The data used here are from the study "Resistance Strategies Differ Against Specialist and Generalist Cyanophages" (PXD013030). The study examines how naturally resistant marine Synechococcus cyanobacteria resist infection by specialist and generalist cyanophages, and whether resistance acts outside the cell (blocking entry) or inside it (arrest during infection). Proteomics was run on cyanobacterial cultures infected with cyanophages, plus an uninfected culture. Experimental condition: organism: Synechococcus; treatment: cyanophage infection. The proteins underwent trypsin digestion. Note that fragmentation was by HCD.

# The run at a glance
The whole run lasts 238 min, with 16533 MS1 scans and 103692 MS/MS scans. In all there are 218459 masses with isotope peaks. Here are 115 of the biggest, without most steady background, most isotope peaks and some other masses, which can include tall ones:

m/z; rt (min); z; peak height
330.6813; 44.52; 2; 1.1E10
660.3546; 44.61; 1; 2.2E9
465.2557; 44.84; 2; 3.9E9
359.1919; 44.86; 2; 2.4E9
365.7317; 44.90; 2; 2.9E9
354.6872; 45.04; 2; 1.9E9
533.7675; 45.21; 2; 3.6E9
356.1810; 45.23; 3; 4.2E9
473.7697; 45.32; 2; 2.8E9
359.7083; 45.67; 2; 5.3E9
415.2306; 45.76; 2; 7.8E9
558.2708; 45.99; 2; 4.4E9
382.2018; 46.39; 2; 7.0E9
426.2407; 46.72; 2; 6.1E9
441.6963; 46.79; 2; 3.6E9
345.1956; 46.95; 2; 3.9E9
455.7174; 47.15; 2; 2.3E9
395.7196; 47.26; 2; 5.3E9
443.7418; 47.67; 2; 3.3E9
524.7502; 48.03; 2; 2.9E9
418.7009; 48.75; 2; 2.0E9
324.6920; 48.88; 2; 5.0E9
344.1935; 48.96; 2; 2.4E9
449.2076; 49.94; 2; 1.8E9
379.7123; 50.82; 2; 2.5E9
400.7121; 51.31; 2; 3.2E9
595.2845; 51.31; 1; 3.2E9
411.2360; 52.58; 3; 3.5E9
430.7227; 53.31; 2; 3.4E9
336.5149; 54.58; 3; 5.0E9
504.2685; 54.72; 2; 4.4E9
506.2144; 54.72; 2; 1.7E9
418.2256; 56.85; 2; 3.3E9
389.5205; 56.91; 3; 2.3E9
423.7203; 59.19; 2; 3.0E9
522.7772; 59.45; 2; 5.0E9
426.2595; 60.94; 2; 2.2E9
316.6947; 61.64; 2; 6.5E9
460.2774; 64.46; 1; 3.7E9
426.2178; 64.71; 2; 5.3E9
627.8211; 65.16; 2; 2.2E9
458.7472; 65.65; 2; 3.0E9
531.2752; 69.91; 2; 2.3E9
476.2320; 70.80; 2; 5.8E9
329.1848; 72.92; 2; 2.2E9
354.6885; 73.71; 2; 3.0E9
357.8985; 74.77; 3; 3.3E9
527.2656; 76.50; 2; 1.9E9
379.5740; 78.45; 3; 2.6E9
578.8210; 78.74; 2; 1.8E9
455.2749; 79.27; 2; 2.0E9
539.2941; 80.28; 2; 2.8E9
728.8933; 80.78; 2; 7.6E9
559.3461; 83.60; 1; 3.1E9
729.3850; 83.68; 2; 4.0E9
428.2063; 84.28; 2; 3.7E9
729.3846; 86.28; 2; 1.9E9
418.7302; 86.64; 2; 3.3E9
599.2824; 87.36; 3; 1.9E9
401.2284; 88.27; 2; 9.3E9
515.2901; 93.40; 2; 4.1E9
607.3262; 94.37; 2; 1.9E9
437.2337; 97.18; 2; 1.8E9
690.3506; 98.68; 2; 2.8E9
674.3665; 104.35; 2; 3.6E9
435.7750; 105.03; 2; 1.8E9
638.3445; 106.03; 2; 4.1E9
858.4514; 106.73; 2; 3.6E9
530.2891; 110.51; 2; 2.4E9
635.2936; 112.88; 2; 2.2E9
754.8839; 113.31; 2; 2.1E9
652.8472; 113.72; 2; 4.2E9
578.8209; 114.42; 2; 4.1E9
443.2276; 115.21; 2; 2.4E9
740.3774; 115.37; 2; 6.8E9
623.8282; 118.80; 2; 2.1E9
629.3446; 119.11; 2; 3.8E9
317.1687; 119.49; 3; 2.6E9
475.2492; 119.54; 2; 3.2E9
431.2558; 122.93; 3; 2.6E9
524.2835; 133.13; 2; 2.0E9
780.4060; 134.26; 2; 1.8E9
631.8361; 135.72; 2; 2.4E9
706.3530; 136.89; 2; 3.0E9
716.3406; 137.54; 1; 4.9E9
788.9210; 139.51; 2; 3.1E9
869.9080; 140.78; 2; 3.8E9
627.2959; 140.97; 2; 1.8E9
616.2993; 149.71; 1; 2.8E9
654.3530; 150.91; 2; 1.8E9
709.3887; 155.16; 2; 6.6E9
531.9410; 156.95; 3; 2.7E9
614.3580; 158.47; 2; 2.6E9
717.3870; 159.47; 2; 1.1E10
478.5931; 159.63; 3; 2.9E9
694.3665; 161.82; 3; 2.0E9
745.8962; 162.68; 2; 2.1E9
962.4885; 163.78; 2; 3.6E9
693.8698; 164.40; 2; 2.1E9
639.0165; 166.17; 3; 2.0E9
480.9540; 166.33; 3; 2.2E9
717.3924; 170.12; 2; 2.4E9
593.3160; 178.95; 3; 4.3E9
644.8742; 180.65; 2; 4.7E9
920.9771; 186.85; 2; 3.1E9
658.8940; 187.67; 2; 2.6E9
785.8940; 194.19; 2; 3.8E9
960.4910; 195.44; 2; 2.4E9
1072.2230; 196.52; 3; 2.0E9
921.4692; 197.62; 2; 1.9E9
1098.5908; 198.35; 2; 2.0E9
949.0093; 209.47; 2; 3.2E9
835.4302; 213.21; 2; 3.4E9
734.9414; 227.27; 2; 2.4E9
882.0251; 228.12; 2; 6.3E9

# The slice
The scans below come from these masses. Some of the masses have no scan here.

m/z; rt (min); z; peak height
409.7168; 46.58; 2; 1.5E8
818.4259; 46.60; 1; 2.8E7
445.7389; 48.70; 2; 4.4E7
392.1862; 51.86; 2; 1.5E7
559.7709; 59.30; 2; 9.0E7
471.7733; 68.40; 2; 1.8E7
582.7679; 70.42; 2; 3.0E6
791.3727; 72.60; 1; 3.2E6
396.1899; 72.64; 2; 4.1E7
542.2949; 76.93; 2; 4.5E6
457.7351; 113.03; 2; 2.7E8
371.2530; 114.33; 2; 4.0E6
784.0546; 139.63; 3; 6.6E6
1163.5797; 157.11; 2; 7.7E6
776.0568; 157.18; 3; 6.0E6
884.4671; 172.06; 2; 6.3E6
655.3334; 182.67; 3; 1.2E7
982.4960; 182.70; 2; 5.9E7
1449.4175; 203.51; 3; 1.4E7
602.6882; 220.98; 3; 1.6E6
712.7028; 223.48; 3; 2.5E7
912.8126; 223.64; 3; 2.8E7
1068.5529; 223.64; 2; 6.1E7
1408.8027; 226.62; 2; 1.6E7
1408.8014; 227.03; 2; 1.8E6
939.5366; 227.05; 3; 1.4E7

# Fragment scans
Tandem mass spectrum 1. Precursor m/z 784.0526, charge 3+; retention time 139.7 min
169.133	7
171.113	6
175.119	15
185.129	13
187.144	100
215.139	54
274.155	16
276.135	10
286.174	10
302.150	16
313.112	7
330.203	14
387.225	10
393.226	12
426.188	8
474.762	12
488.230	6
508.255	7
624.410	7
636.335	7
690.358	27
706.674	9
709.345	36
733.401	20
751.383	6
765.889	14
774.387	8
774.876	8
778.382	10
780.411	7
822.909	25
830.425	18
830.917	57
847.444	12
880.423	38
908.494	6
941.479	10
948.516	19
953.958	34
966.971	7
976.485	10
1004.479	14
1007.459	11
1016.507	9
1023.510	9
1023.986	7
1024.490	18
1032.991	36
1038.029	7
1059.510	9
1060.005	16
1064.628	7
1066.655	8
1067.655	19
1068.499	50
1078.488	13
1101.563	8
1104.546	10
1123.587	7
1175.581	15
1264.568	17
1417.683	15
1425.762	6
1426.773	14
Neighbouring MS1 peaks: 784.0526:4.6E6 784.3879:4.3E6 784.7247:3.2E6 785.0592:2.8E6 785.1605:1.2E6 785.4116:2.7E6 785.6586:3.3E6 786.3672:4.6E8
Interpretation: TLAGTFDNINQAQENPKDFAR (very high)
Peak annotations:
* 187.144 = a2+
* 215.139 = b2+
* 880.423 = y15++
* 709.345 = y12++
* 1032.991 = y18++
* 953.958 = y16++
* 822.909 = y14++
* 733.401 = y6+
* 1060.005 = y19-NH3++
* 1175.581 = b11+
* 1417.683 = y12+
* 175.119 = y1+
* 765.889 = y13++
* 1004.479 = y17++
* 185.129 = LA internal
* 847.444 = y7+
* 393.226 = y3+
* 778.382 = precursor-NH3+++
* 1104.546 = y9+
* 286.174 = b3+
* 976.485 = y8+
* 1059.510 = y19-H2O++
* 1023.986 = y18-H2O++
* 508.255 = y4+

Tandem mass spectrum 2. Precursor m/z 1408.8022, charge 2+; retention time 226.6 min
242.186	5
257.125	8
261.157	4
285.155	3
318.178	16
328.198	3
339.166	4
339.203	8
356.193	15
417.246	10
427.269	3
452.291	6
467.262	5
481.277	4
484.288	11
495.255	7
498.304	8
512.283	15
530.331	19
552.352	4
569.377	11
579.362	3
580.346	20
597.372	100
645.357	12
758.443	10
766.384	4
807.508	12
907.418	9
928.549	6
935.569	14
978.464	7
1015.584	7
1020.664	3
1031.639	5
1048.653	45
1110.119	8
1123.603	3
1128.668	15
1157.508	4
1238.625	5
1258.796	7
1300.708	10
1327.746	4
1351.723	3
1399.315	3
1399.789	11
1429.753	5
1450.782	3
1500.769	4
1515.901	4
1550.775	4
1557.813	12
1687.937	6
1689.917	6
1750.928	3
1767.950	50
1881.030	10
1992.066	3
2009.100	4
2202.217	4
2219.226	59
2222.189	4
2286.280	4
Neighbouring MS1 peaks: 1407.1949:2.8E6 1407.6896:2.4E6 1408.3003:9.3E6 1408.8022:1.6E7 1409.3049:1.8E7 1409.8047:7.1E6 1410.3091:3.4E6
Interpretation: LKANAVPIQLPIGAEGDLSGIIDLVGNK with an M+1 precursor (very high)
Peak annotations:
* 597.372 = b6+
* 2219.226 = y22+
* 1767.950 = y18+
* 1048.653 = b10+
* 580.346 = b6-NH3+
* 530.331 = y5+
* 318.178 = y3+
* 356.193 = ANAV internal
* 1128.668 = y11+
* 935.569 = b9+
* 645.357 = y6+
* 807.508 = b8+
* 1557.813 = y16+
* 1399.789 = precursor-NH3++
* 569.377 = a6+
* 417.246 = y4+
* 1881.030 = y19+
* 1300.708 = y13+
* 758.443 = y7+
* 257.125 = ANA internal
* 1110.119 = y22++
* 498.304 = b5+
* 339.203 = PIQ internal
* 1015.584 = y10+
* 1258.796 = b12+
* 928.549 = y9+
* 1687.937 = b17+
* 1031.639 = b10-NH3+
* 1429.753 = y14+
* 242.186 = b2+
* 2286.280 = b23+
* 261.157 = y2+
* 481.277 = b5-NH3+
* 2202.217 = y22-NH3+
* 2009.100 = y20+
* 1515.901 = b15+
* 579.362 = b6-H2O+
* 1399.315 = precursor-H2O++
* 1992.066 = y20-NH3+
* 1750.928 = y18-NH3+
* 285.155 = NAV internal
* 1020.664 = a10+
* 427.269 = b4+

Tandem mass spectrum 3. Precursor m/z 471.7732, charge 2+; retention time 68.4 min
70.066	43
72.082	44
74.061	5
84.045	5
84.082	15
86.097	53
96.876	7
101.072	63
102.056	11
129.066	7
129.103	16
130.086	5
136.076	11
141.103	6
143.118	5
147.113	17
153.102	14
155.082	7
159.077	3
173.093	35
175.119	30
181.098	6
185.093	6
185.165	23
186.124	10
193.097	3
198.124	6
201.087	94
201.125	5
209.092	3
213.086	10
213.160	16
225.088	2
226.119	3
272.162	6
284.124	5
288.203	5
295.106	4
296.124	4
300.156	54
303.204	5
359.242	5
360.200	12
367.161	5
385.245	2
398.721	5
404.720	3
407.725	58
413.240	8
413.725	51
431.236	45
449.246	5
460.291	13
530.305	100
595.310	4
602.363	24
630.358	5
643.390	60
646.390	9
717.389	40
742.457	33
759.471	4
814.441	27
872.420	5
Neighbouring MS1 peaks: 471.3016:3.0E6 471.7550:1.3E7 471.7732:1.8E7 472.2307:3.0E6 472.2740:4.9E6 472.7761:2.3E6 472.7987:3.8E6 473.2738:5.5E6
Interpretation: AEVIVAANR (very high)
Peak annotations:
* 530.305 = y5+
* 201.087 = b2+
* 643.390 = y6+
* 300.156 = b3+
* 86.097 = immonium L/I
* 431.236 = y4+
* 72.082 = immonium V
* 173.093 = a2+
* 742.457 = y7+
* 175.119 = y1+
* 185.165 = VI-CO internal
* 213.160 = VI internal
* 360.200 = y3+
* 102.056 = immonium E
* 413.240 = b4+
* 272.162 = a3+
* 84.045 = immonium E-H2O
* 385.245 = a4+

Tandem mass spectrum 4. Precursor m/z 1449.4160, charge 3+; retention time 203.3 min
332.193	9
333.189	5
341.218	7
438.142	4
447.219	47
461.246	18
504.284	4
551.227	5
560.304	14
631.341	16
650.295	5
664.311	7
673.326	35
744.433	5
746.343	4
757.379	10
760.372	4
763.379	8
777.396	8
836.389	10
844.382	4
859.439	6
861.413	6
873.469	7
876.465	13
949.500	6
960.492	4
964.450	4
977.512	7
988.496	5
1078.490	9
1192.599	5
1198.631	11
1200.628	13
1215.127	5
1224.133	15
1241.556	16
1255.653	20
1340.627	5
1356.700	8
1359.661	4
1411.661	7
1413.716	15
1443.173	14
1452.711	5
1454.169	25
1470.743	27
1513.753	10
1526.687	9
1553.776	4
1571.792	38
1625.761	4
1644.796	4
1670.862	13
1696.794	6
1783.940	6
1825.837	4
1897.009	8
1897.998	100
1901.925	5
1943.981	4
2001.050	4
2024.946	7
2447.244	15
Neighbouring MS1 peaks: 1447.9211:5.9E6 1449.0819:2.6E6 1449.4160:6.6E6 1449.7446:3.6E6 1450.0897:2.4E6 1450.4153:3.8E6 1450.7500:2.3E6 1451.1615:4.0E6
Interpretation: unassigned

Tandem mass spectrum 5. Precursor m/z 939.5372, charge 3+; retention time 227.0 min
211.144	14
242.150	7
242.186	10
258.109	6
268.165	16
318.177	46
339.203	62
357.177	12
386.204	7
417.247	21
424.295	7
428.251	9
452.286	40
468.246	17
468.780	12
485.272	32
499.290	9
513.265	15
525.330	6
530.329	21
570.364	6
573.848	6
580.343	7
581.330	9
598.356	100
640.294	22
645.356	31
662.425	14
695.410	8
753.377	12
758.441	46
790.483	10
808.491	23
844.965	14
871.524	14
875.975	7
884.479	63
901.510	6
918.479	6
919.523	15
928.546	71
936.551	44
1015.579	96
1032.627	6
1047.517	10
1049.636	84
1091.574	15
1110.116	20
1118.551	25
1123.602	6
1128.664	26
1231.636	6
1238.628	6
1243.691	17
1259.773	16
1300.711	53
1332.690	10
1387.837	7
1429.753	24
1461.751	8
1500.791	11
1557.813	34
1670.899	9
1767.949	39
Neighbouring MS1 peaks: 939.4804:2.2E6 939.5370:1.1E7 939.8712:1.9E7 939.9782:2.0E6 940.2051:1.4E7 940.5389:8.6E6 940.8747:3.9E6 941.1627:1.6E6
Interpretation: LKAN(+0.98)AVPIQLPIGAEGDLSGIIDLVGNK (very high)
Peak annotations:
* 598.356 = b6+
* 1015.579 = y10+
* 1049.636 = b10+
* 928.546 = y9+
* 884.479 = y18++
* 339.203 = b7-H2O++
* 1300.711 = y13+
* 318.177 = y3+
* 758.441 = y7+
* 936.551 = b9+
* 452.286 = PIQL internal
* 1767.949 = y18+
* 1557.813 = y16+
* 645.356 = y6+
* 1128.664 = y11+
* 1429.753 = y14+
* 808.491 = b8+
* 530.329 = y5+
* 417.247 = y4+
* 1110.116 = y22++
* 1243.691 = y12+
* 468.246 = PIGAE internal
* 1259.773 = b12+
* 268.165 = AVP internal
* 919.523 = b9-NH3+
* 871.524 = y8+
* 844.965 = b17++
* 211.144 = PI internal
* 662.425 = PIQLPI internal
* 468.780 = b9++
* 357.177 = AN(+0.98)AV internal
* 1500.791 = y15+
* 242.186 = b2+
* 790.483 = b8-H2O+
* 581.330 = b6-NH3+
* 499.290 = b5+
* 428.251 = b4+
* 1670.899 = y17+
* 695.410 = b7+
* 580.343 = b6-H2O+
* 1387.837 = b14+
* 242.150 = IQ internal
* 386.204 = KAN(+0.98)A internal
* 258.109 = AN(+0.98)A internal
* 570.364 = a6+
* 901.510 = b18++
* 573.848 = b11++

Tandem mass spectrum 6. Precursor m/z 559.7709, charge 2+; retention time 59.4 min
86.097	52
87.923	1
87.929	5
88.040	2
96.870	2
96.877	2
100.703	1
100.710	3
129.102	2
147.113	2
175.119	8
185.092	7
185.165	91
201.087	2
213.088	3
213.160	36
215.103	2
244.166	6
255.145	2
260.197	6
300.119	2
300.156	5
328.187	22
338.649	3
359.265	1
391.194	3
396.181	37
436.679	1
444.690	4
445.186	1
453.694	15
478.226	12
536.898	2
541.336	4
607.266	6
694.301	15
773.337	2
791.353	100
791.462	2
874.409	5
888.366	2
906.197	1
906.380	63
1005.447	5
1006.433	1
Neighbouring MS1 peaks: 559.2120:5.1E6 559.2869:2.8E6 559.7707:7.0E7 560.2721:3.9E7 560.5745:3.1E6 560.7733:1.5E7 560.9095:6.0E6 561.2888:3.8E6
Interpretation: LVDPSESSER (very high)
Peak annotations:
* 791.353 = y7+
* 185.165 = a2+
* 906.380 = y8+
* 86.097 = immonium L/I
* 396.181 = y7++
* 213.160 = b2+
* 328.187 = b3+
* 453.694 = y8++
* 694.301 = y6+
* 478.226 = y4+
* 175.119 = y1+
* 185.092 = PS internal
* 607.266 = y5+
* 1005.447 = y9+
* 444.690 = y8-H2O++
* 213.088 = DP internal
* 391.194 = y3+
* 338.649 = y6-H2O++
* 215.103 = VD internal
* 773.337 = y7-H2O+
* 300.119 = DPS internal
* 888.366 = y8-H2O+
* 88.040 = immonium D

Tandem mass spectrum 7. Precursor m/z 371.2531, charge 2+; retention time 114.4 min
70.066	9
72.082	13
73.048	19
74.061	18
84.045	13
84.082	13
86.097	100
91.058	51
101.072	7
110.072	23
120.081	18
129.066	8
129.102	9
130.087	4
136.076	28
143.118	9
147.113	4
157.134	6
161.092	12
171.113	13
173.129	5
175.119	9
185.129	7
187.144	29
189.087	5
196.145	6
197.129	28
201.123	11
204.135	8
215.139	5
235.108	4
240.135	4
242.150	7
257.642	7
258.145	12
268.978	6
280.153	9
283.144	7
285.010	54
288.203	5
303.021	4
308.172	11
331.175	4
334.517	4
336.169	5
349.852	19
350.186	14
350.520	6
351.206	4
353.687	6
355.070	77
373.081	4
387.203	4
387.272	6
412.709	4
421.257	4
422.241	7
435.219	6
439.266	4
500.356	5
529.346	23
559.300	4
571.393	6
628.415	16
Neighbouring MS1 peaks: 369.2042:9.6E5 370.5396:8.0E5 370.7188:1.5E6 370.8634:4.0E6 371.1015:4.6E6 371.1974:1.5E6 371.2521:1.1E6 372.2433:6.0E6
Interpretation: LGALVLR (very high)
Peak annotations:
* 86.097 = immonium L/I
* 628.415 = y6+
* 72.082 = immonium V
* 171.113 = b2+
* 175.119 = y1+
* 143.118 = a2+
* 242.150 = b3+
* 571.393 = y5+
* 387.272 = y3+
* 288.203 = y2+
* 500.356 = y4+

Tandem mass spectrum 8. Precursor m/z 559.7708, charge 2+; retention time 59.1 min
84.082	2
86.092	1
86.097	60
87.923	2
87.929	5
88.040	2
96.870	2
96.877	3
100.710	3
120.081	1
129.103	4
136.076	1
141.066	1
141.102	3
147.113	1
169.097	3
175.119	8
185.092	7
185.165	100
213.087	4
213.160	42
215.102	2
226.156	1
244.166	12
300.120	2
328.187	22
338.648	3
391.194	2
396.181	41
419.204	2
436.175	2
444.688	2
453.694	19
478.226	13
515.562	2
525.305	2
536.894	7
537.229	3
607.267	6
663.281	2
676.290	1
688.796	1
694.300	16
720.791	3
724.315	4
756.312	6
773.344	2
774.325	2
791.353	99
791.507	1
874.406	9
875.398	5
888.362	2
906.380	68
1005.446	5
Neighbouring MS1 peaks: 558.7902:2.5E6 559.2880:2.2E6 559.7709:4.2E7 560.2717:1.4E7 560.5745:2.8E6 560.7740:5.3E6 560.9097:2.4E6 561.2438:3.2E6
The same precursor as scan 6 and at about the same time. Shared peaks include that scan's y4+, y5+, y6+, y7+, y7++, y8+, y8++ and y9+.
Interpretation: LVDPSESSER (very high)
Peak annotations:
* 185.165 = a2+
* 791.353 = y7+
* 906.380 = y8+
* 86.097 = immonium L/I
* 213.160 = b2+
* 396.181 = y7++
* 328.187 = b3+
* 453.694 = y8++
* 694.300 = y6+
* 478.226 = y4+
* 175.119 = y1+
* 185.092 = PS internal
* 607.267 = y5+
* 1005.446 = y9+
* 213.087 = DP internal
* 338.648 = y6-H2O++
* 391.194 = y3+
* 215.102 = VD internal
* 300.120 = DPS internal
* 444.688 = y8-H2O++
* 774.325 = y7-NH3+
* 773.344 = y7-H2O+
* 888.362 = y8-H2O+
* 88.040 = immonium D
* 676.290 = y6-H2O+

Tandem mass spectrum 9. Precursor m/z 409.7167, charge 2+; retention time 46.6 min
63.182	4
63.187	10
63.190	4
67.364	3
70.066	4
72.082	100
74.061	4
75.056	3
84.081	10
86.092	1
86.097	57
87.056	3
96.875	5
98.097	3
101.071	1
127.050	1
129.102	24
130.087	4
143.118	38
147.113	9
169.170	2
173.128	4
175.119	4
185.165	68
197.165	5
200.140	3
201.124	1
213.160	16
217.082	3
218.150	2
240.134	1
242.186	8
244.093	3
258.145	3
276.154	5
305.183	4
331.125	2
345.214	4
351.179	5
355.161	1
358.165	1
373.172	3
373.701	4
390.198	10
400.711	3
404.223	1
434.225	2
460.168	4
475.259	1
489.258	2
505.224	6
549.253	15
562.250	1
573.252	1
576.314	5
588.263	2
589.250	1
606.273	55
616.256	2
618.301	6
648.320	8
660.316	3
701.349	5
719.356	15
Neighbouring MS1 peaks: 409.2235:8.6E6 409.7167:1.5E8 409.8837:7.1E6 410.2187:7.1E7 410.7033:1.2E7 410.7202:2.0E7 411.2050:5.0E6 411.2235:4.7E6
Interpretation: VLTDNEK (very high)
Peak annotations:
* 72.082 = immonium V
* 185.165 = a2+
* 86.097 = immonium L/I
* 606.273 = y5+
* 129.102 = y1-H2O+
* 213.160 = b2+
* 719.356 = y6+
* 390.198 = y3+
* 84.081 = immonium K-NH3
* 147.113 = y1+
* 505.224 = y4+
* 701.349 = y6-H2O+
* 351.179 = y6-H2O++
* 276.154 = y2+
* 460.168 = TDNE internal
* 130.087 = y1-NH3+
* 74.061 = immonium T
* 400.711 = precursor-H2O++
* 244.093 = NE internal
* 258.145 = y2-H2O+
* 217.082 = TD internal
* 87.056 = immonium N
* 373.172 = y3-NH3+
* 588.263 = y5-H2O+
* 331.125 = TDN internal
* 589.250 = y5-NH3+

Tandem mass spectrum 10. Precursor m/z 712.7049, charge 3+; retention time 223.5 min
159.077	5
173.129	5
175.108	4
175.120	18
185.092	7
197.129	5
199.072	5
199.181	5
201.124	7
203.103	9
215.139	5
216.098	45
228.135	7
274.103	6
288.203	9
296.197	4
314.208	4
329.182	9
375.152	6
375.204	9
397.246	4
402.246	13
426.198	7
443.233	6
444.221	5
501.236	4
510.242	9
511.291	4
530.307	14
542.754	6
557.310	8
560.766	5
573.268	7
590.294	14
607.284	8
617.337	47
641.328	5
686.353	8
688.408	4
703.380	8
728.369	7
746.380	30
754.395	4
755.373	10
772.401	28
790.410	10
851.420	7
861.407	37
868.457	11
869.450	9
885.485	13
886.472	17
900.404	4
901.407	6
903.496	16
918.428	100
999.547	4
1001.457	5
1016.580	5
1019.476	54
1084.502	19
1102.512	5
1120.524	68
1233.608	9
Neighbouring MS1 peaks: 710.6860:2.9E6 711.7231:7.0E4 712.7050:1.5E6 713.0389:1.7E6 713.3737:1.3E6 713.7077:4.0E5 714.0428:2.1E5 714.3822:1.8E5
Interpretation: TNLNFLSLITTGDESQNIR (very high)
Peak annotations:
* 918.428 = y8+
* 1120.524 = y10+
* 1019.476 = y9+
* 617.337 = y5+
* 216.098 = b2+
* 861.407 = y7+
* 746.380 = y6+
* 772.401 = b7-H2O+
* 175.120 = y1+
* 886.472 = b8-NH3+
* 903.496 = b8+
* 530.307 = y4+
* 590.294 = b5+
* 402.246 = y3+
* 885.485 = b8-H2O+
* 790.410 = b7+
* 375.204 = LNF internal
* 510.242 = y9++
* 1233.608 = y11+
* 203.103 = TT internal
* 329.182 = b3+
* 288.203 = y2+
* 703.380 = b6+
* 686.353 = b6-NH3+
* 185.092 = TT-H2O internal
* 573.268 = b5-NH3+
* 228.135 = NL internal
* 728.369 = y6-H2O+
* 201.124 = LS internal
* 426.198 = b4-NH3+
* 274.103 = TGD internal
* 375.152 = TTGD internal
* 901.407 = y8-NH3+
* 1016.580 = b9+
* 1102.512 = y10-H2O+
* 197.129 = IT-H2O internal
* 215.139 = IT internal
* 159.077 = TG internal
* 1001.457 = y9-H2O+
* 199.072 = b2-NH3+
* 173.129 = LS-CO internal
* 560.766 = y10++
* 175.108 = TT-CO internal
* 296.197 = LSL-H2O internal
* 999.547 = b9-NH3+
* 501.236 = y9-H2O++
* 314.208 = LSL internal

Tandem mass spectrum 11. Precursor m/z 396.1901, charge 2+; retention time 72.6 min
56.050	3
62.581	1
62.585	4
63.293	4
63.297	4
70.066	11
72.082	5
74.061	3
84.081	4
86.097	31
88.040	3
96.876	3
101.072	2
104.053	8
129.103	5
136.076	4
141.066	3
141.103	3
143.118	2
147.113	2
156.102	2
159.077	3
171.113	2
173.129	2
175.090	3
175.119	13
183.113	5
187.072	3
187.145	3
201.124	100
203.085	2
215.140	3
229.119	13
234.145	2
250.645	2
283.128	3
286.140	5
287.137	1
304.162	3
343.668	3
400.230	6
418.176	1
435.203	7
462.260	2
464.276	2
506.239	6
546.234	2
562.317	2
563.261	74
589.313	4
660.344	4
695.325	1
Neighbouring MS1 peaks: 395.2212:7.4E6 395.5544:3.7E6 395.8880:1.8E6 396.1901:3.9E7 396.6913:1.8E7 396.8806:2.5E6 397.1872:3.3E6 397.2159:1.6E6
Interpretation: DLGAMER (very high)
Peak annotations:
* 201.124 = a2+
* 563.261 = y5+
* 86.097 = immonium L/I
* 175.119 = y1+
* 229.119 = b2+
* 104.053 = immonium M
* 435.203 = y3+
* 506.239 = y4+
* 286.140 = b3+
* 175.090 = AM-CO internal
* 88.040 = a1+
* 304.162 = y2+
* 203.085 = AM internal
* 143.118 = LG-CO internal
* 171.113 = LG internal
* 546.234 = y5-NH3+
* 418.176 = y3-NH3+
* 287.137 = y2-NH3+

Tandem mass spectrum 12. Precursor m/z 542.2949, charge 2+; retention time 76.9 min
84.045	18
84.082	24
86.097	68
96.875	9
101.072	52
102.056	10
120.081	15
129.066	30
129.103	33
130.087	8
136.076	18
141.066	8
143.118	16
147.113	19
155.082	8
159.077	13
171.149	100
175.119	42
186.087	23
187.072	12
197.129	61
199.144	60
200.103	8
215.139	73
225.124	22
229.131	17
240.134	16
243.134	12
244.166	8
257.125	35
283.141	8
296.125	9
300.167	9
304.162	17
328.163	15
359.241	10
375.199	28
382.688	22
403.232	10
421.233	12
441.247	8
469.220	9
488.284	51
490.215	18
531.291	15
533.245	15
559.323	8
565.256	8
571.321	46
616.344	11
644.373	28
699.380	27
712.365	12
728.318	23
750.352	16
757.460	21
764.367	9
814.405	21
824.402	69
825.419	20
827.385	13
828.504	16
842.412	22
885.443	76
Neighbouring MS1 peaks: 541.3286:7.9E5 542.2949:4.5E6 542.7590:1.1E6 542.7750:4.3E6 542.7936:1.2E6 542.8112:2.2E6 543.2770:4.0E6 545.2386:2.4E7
Interpretation: VVADQPDALR (very high)
Peak annotations:
* 171.149 = a2+
* 885.443 = y8+
* 86.097 = immonium L/I
* 199.144 = b2+
* 101.072 = immonium Q
* 571.321 = y5+
* 175.119 = y1+
* 699.380 = y6+
* 814.405 = y7+
* 84.045 = immonium Q-NH3
* 359.241 = y3+

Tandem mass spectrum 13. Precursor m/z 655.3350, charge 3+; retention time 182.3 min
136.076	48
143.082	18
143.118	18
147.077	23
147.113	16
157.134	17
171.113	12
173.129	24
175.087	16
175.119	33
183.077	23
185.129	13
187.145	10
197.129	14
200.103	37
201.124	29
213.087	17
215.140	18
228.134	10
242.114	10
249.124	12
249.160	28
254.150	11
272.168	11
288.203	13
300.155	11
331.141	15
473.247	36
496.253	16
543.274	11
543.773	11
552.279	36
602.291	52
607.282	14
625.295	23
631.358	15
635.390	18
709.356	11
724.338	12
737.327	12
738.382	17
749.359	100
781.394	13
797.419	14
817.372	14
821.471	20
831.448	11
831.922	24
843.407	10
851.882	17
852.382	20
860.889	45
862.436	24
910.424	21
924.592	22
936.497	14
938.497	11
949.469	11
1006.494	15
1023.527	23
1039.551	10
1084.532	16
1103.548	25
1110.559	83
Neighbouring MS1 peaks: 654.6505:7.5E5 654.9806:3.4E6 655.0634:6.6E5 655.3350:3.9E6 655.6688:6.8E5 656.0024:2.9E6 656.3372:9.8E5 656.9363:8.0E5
Interpretation: LYGTLTPDPGSIFENSPR (high)
Peak annotations:
* 749.359 = y6+
* 602.291 = y5+
* 136.076 = immonium Y
* 473.247 = y4+
* 552.279 = y10++
* 175.119 = y1+
* 249.160 = a2+
* 1103.548 = y10+
* 862.436 = y7+
* 1084.532 = b11-H2O+
* 1006.494 = y9+
* 272.168 = y2+
* 543.773 = y10-NH3++
* 543.274 = y10-H2O++
* 949.469 = y8+
* 242.114 = PGS internal

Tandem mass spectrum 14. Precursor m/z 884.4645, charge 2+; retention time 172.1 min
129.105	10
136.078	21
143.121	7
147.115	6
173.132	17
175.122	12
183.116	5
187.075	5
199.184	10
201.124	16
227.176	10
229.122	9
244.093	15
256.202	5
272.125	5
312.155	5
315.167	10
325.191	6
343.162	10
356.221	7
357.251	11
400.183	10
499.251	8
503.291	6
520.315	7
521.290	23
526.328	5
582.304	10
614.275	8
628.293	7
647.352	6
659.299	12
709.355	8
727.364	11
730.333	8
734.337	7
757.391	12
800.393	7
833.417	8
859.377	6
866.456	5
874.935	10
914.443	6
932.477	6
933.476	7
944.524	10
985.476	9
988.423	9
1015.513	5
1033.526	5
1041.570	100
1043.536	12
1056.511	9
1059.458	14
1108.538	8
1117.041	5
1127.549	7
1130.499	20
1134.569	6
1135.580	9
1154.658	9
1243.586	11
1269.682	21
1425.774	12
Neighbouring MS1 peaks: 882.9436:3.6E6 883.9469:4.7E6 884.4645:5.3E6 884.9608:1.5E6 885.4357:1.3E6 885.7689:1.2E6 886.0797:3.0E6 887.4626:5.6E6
Interpretation: DAGVGVDLPPSLSGGLASR (very high)
Peak annotations:
* 1041.570 = y11+
* 521.290 = y11++
* 1269.682 = y13+
* 244.093 = b3+
* 175.122 = y1+
* 1425.774 = y15+
* 727.364 = b8+
* 400.183 = b5+
* 315.167 = a4+
* 343.162 = b4+
* 944.524 = y10+
* 1154.658 = y12+
* 614.275 = b7+
* 499.251 = b6+
* 709.355 = b8-H2O+
* 503.291 = y5+
* 647.352 = y7+
* 272.125 = GVD internal
* 187.075 = b2+

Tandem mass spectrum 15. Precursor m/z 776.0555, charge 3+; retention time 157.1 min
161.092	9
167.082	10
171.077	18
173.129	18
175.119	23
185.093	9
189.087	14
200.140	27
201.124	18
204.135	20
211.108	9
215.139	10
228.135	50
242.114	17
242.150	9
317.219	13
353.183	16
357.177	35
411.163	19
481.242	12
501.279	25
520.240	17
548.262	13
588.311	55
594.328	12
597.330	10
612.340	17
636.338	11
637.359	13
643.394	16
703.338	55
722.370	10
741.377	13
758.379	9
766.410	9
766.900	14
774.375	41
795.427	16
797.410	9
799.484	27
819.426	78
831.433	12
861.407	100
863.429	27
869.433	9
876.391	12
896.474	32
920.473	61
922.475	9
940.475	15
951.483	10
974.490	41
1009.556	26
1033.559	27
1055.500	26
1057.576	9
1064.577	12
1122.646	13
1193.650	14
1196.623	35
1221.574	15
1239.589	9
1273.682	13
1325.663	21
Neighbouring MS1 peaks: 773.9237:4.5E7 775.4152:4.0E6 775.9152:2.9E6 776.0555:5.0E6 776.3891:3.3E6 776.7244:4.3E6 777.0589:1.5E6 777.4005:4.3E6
Interpretation: ELQQLEQADPSLLSADSPTQR (very high)
Peak annotations:
* 861.407 = y8+
* 703.338 = y6+
* 588.311 = y5+
* 774.375 = y7+
* 974.490 = y9+
* 1055.500 = b9+
* 501.279 = y4+
* 175.119 = y1+
* 612.340 = b5+
* 353.183 = b3-H2O+
* 940.475 = b8+
* 1221.574 = b11-H2O+
* 741.377 = b6+
* 594.328 = b5-H2O+
* 481.242 = b4-H2O+
* 636.338 = y12++
* 215.139 = a2+
* 869.433 = b7+
* 1239.589 = b11+
Probable second peptide in the scan: NLEYITPPISDYK [z=2] - b2+ 228.135, b3+ 357.177, b4+ 520.240, y6+ 722.370, y7+ 819.426, y8+ 920.473, y9+ 1033.559, y10+ 1196.623, y11+ 1325.663

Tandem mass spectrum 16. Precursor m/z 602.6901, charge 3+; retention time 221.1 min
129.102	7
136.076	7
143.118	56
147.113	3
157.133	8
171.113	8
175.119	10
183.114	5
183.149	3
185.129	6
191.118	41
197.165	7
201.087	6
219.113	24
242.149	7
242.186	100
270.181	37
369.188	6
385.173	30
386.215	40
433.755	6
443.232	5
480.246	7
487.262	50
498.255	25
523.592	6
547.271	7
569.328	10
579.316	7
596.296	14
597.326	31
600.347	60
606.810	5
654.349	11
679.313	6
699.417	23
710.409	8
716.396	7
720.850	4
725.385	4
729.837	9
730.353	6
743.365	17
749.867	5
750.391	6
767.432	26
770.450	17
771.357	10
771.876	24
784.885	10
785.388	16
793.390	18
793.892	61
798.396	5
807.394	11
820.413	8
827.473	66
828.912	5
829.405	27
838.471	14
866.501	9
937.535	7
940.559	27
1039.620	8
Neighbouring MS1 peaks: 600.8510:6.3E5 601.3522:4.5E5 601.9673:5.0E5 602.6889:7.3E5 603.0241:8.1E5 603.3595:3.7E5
Interpretation: (+57.02)-LVPTADLVIGAVLTPGGR (moderate)
Peak annotations:
* 242.186 = a2+
* 827.473 = y9+
* 600.347 = y6+
* 143.118 = a1+
* 487.262 = y5+
* 386.215 = y4+
* 270.181 = b2+
* 597.326 = PTADLV internal
* 385.173 = PTAD internal
* 940.559 = y10+
* 767.432 = b7+
* 498.255 = PTADL internal
* 699.417 = y7+
* 770.450 = y8+
* 654.349 = b6+
* 175.119 = y1+
* 866.501 = b8+
* 1039.620 = y11+
* 171.113 = b1+
* 242.149 = IGA internal
* 369.188 = y4-NH3+

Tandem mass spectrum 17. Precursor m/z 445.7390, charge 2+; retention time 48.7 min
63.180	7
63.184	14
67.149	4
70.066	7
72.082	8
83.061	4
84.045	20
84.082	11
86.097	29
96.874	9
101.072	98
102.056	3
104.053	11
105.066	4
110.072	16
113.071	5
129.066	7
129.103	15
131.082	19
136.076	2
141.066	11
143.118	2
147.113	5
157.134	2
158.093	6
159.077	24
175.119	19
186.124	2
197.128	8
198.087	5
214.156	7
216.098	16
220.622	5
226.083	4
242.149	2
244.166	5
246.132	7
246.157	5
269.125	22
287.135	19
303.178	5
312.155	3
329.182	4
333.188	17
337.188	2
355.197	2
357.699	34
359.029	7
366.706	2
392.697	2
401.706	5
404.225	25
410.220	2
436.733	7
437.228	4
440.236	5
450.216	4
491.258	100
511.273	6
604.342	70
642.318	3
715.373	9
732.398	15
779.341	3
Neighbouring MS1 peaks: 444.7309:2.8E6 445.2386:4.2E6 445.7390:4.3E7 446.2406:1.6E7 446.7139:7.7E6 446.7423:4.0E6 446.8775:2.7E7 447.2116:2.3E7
Interpretation: ASGVTAATGR (moderate)
Peak annotations:
* 357.699 = y8-H2O++
* 404.225 = y4+
* 159.077 = b2+
* 131.082 = a2+
* 175.119 = y1+
* 333.188 = y3+
* 216.098 = b3+
* 732.398 = y8+
* 141.066 = b2-H2O+
* 715.373 = y8-NH3+
* 72.082 = immonium V
* 436.733 = precursor-H2O++
* 158.093 = y1-NH3+
* 401.706 = y9-NH3++
* 198.087 = b3-H2O+
* 437.228 = precursor-NH3++
* 329.182 = GVTA internal
* 410.220 = y9++
* 366.706 = y8++

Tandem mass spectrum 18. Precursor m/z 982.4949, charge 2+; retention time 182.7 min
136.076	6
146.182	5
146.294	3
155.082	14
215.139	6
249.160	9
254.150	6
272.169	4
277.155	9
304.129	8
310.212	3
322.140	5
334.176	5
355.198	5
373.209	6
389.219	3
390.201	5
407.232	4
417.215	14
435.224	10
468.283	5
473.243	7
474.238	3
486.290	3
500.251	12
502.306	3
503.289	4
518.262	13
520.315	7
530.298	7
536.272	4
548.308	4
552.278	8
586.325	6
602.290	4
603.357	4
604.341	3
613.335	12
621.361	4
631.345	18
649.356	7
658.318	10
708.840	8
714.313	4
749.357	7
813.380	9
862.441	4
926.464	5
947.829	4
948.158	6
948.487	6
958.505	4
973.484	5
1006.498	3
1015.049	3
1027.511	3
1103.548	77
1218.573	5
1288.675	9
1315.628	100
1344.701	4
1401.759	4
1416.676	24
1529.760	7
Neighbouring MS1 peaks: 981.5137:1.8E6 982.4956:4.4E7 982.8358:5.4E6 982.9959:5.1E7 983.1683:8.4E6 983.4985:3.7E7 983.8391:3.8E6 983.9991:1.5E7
Same neutral mass as scan 13, in a different charge state and at about the same time. The peaks in common include scan 13's y2+, y4+, y5+, y6+, y7+, y9+, y10+ and y10++.
Interpretation: LYGTLTPDPGSIFENSPR (very high)
Peak annotations:
* 1315.628 = y12+
* 1103.548 = y10+
* 1416.676 = y13+
* 631.345 = b6-H2O+
* 417.215 = b4-H2O+
* 155.082 = PG internal
* 435.224 = b4+
* 658.318 = y12++
* 249.160 = a2+
* 277.155 = b2+
* 708.840 = y13++
* 552.278 = y10++
* 304.129 = YGT-H2O internal
* 649.356 = b6+
* 473.243 = y4+
* 530.298 = b5-H2O+
* 520.315 = a5+
* 1529.760 = y14+
* 749.357 = y6+
* 373.209 = GTLT internal
* 136.076 = immonium Y
* 215.139 = TL internal
* 973.484 = precursor-H2O++
* 322.140 = YGT internal
* 1218.573 = y11+
* 355.198 = PGSI internal
* 334.176 = b3+
* 390.201 = IFE internal
* 621.361 = a6+
* 407.232 = a4+
* 862.441 = y7+
* 272.169 = y2+
* 548.308 = b5+
* 602.290 = y5+
* 1006.498 = y9+

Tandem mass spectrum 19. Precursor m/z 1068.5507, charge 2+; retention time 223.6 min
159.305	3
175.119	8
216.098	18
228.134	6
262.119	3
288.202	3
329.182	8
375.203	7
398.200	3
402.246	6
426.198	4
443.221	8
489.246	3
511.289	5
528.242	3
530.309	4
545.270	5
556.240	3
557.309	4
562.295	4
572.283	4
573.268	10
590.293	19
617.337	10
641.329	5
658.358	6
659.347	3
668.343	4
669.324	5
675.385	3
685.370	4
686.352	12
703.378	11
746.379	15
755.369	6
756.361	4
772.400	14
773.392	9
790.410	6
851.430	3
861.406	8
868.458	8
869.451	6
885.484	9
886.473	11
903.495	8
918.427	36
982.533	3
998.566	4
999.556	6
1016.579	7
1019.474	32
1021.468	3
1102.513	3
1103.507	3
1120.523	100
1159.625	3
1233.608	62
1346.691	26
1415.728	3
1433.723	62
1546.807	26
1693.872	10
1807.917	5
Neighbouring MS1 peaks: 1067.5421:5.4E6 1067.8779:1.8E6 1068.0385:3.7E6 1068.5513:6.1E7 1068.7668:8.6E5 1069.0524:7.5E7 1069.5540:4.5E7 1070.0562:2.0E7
Same neutral mass as scan 10, at another charge and at about the same time. The peaks in common include that scan's y4+, y5+, y6+, y7+, y8+, y9+, y10+ and y11+.
Interpretation: TNLNFLSLITTGDESQNIR (very high)
Peak annotations:
* 1120.523 = y10+
* 1233.608 = y11+
* 1433.723 = y13+
* 918.427 = y8+
* 1019.474 = y9+
* 1346.691 = y12+
* 1546.807 = y14+
* 590.293 = b5+
* 216.098 = b2+
* 746.379 = y6+
* 772.400 = b7-H2O+
* 686.352 = b6-NH3+
* 886.473 = b8-NH3+
* 703.378 = b6+
* 1693.872 = y15+
* 617.337 = y5+
* 573.268 = b5-NH3+
* 885.484 = b8-H2O+
* 903.495 = b8+
* 443.221 = b4+
* 329.182 = b3+
* 861.406 = y7+
* 175.119 = y1+
* 375.203 = LNF internal
* 1016.579 = b9+
* 228.134 = NL internal
* 790.410 = b7+
* 999.556 = b9-NH3+
* 402.246 = y3+
* 1807.917 = y16+
* 685.370 = b6-H2O+
* 426.198 = b4-NH3+
* 572.283 = b5-H2O+
* 530.309 = y4+
* 562.295 = a5+
* 998.566 = b9-H2O+
* 262.119 = NF internal
* 489.246 = NLNF internal
* 1103.507 = y10-H2O+ iso1
* 288.202 = y2+
* 1102.513 = y10-H2O+
* 675.385 = a6+

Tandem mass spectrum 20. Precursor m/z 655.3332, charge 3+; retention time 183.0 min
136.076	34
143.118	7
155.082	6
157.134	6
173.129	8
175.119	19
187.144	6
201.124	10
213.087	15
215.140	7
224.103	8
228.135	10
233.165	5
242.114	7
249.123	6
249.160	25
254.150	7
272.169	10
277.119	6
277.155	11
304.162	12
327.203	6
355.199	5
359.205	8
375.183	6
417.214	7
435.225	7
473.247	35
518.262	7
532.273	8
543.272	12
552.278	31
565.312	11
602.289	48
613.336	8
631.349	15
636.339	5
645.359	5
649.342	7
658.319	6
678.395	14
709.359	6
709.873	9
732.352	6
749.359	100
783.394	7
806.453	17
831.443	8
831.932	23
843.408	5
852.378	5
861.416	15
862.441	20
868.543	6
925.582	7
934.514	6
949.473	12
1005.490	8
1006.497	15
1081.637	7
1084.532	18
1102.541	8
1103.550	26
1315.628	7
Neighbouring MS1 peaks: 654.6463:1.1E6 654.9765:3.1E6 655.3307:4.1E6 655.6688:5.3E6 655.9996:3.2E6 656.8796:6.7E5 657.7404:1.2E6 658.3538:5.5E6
The same neutral mass as scan 18, in a different charge state and at about the same time. Recurring here: that scan's y5+, y6+, y7+, y9+, y10+, y10++, y12+ and y12++.
Interpretation: LYGTLTPDPGSIFENSPR (very high)
Peak annotations:
* 749.359 = y6+
* 602.289 = y5+
* 473.247 = y4+
* 136.076 = immonium Y
* 552.278 = y10++
* 1103.550 = y10+
* 249.160 = a2+
* 862.441 = y7+
* 175.119 = y1+
* 1084.532 = b11-H2O+
* 631.349 = b6-H2O+
* 213.087 = PD internal
* 1006.497 = y9+
* 543.272 = y10-H2O++
* 949.473 = y8+
* 277.155 = b2+
* 201.124 = SI internal
* 272.169 = y2+
* 359.205 = y3+
* 173.129 = SI-CO internal
* 224.103 = PGS-H2O internal
* 1102.541 = b11+
* 242.114 = PGS internal
* 435.225 = b4+
* 1315.628 = y12+
* 417.214 = b4-H2O+
* 215.140 = TL internal
* 249.123 = FE-CO internal
* 277.119 = FE internal
* 375.183 = y6++
* 155.082 = PG internal
* 658.319 = y12++
* 187.144 = TL-CO internal
* 355.199 = PGSI internal
Probable second peptide in the scan: LDFQQLSFGVR [z=2] - y5+ 565.312, y6+ 678.395, y7+ 806.453, y8+ 934.514

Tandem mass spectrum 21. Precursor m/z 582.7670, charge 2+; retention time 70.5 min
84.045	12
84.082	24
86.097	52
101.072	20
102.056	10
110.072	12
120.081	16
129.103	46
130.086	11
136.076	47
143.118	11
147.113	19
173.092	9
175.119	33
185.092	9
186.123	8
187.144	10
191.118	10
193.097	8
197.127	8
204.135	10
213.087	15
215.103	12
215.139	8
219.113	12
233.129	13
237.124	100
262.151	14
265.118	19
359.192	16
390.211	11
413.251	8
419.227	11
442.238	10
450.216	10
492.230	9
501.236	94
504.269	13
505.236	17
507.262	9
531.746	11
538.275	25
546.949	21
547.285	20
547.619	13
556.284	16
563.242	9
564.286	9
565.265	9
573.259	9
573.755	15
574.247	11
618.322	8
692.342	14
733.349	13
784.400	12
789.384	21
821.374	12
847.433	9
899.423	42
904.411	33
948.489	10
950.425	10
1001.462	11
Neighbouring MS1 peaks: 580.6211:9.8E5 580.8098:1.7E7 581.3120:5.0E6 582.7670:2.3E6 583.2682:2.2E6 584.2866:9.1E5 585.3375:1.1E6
Interpretation: VDEEGEMVTR (moderate)
Peak annotations:
* 175.119 = y1+
* 573.755 = precursor-H2O++
* 692.342 = y6+
* 821.374 = y7+
* 84.045 = immonium E-H2O
* 215.103 = b2+
* 574.247 = precursor-NH3++
* 102.056 = immonium E
* 950.425 = y8+

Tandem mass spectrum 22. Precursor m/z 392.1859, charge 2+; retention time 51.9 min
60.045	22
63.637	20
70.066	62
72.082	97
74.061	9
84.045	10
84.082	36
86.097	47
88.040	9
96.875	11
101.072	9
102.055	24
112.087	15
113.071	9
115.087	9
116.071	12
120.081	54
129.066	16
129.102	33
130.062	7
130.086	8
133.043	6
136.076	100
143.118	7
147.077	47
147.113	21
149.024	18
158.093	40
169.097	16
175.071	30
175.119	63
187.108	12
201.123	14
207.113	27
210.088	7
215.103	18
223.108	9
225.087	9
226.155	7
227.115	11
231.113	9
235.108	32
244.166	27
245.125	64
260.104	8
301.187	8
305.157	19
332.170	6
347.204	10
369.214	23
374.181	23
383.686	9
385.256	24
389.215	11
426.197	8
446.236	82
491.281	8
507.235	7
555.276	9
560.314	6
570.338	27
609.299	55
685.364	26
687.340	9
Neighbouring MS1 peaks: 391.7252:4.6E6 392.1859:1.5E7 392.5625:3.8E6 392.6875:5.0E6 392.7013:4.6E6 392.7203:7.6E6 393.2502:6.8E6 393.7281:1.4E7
Interpretation: SSYGVDR (high)
Peak annotations:
* 136.076 = immonium Y
* 72.082 = immonium V
* 446.236 = y4+
* 175.119 = y1+
* 609.299 = y5+
* 147.077 = a2+
* 158.093 = y1-NH3+
* 175.071 = b2+
* 60.045 = a1+
* 305.157 = y5++
* 112.087 = immonium R-NH3
* 389.215 = y3+
* 88.040 = immonium D

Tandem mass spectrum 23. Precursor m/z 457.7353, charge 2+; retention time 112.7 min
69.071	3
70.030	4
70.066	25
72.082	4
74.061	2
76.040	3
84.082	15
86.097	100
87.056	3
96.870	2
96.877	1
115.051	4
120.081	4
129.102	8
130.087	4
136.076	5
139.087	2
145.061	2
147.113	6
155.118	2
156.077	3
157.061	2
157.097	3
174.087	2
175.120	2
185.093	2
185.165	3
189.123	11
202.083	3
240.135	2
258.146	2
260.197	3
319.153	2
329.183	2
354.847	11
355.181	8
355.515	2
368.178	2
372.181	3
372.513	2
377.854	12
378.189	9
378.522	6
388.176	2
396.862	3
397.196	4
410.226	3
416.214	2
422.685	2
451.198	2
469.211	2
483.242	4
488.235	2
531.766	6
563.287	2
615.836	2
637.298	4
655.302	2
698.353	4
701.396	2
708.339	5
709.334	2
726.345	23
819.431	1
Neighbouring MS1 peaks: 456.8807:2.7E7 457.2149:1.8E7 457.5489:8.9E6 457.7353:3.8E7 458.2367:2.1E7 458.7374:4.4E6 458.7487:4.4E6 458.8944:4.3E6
Interpretation: KEYFSAIG (high)
Peak annotations:
* 86.097 = immonium L/I
* 726.345 = b6+
* 84.082 = immonium K-NH3
* 189.123 = y2+
* 136.076 = immonium Y
* 708.339 = b6-H2O+
* 120.081 = immonium F
* 637.298 = b5-H2O+
* 698.353 = a6+
* 76.040 = y1+
* 655.302 = b5+
* 329.183 = y4-H2O+
* 469.211 = YFSA internal
* 319.153 = b5-H2O++
* 258.146 = b2+
* 240.135 = b2-H2O+

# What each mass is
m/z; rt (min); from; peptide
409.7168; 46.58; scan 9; VLTDNEK
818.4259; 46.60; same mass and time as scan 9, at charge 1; VLTDNEK
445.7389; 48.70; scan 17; ASGVTAATGR (uncertain)
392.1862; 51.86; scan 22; SSYGVDR
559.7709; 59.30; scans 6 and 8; LVDPSESSER
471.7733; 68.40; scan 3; AEVIVAANR
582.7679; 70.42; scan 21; VDEEGEMVTR (uncertain)
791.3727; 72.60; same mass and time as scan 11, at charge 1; DLGAMER
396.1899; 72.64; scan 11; DLGAMER
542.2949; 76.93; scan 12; VVADQPDALR
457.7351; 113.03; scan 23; KEYFSAIG
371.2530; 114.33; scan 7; LGALVLR
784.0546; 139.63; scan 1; TLAGTFDNINQAQENPKDFAR
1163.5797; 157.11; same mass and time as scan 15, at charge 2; ELQQLEQADPSLLSADSPTQR
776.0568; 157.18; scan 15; ELQQLEQADPSLLSADSPTQR
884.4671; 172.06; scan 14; DAGVGVDLPPSLSGGLASR
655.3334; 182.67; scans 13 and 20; LYGTLTPDPGSIFENSPR
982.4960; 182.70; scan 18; LYGTLTPDPGSIFENSPR
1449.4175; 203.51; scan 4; not assigned
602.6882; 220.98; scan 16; (+57.02)-LVPTADLVIGAVLTPGGR (uncertain)
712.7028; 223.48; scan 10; TNLNFLSLITTGDESQNIR
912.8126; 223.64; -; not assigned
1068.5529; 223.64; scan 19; TNLNFLSLITTGDESQNIR
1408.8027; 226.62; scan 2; LKANAVPIQLPIGAEGDLSGIIDLVGNK with an M+1 precursor
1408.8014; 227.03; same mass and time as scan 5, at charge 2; LKAN(+0.98)AVPIQLPIGAEGDLSGIIDLVGNK
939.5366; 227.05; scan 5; LKAN(+0.98)AVPIQLPIGAEGDLSGIIDLVGNK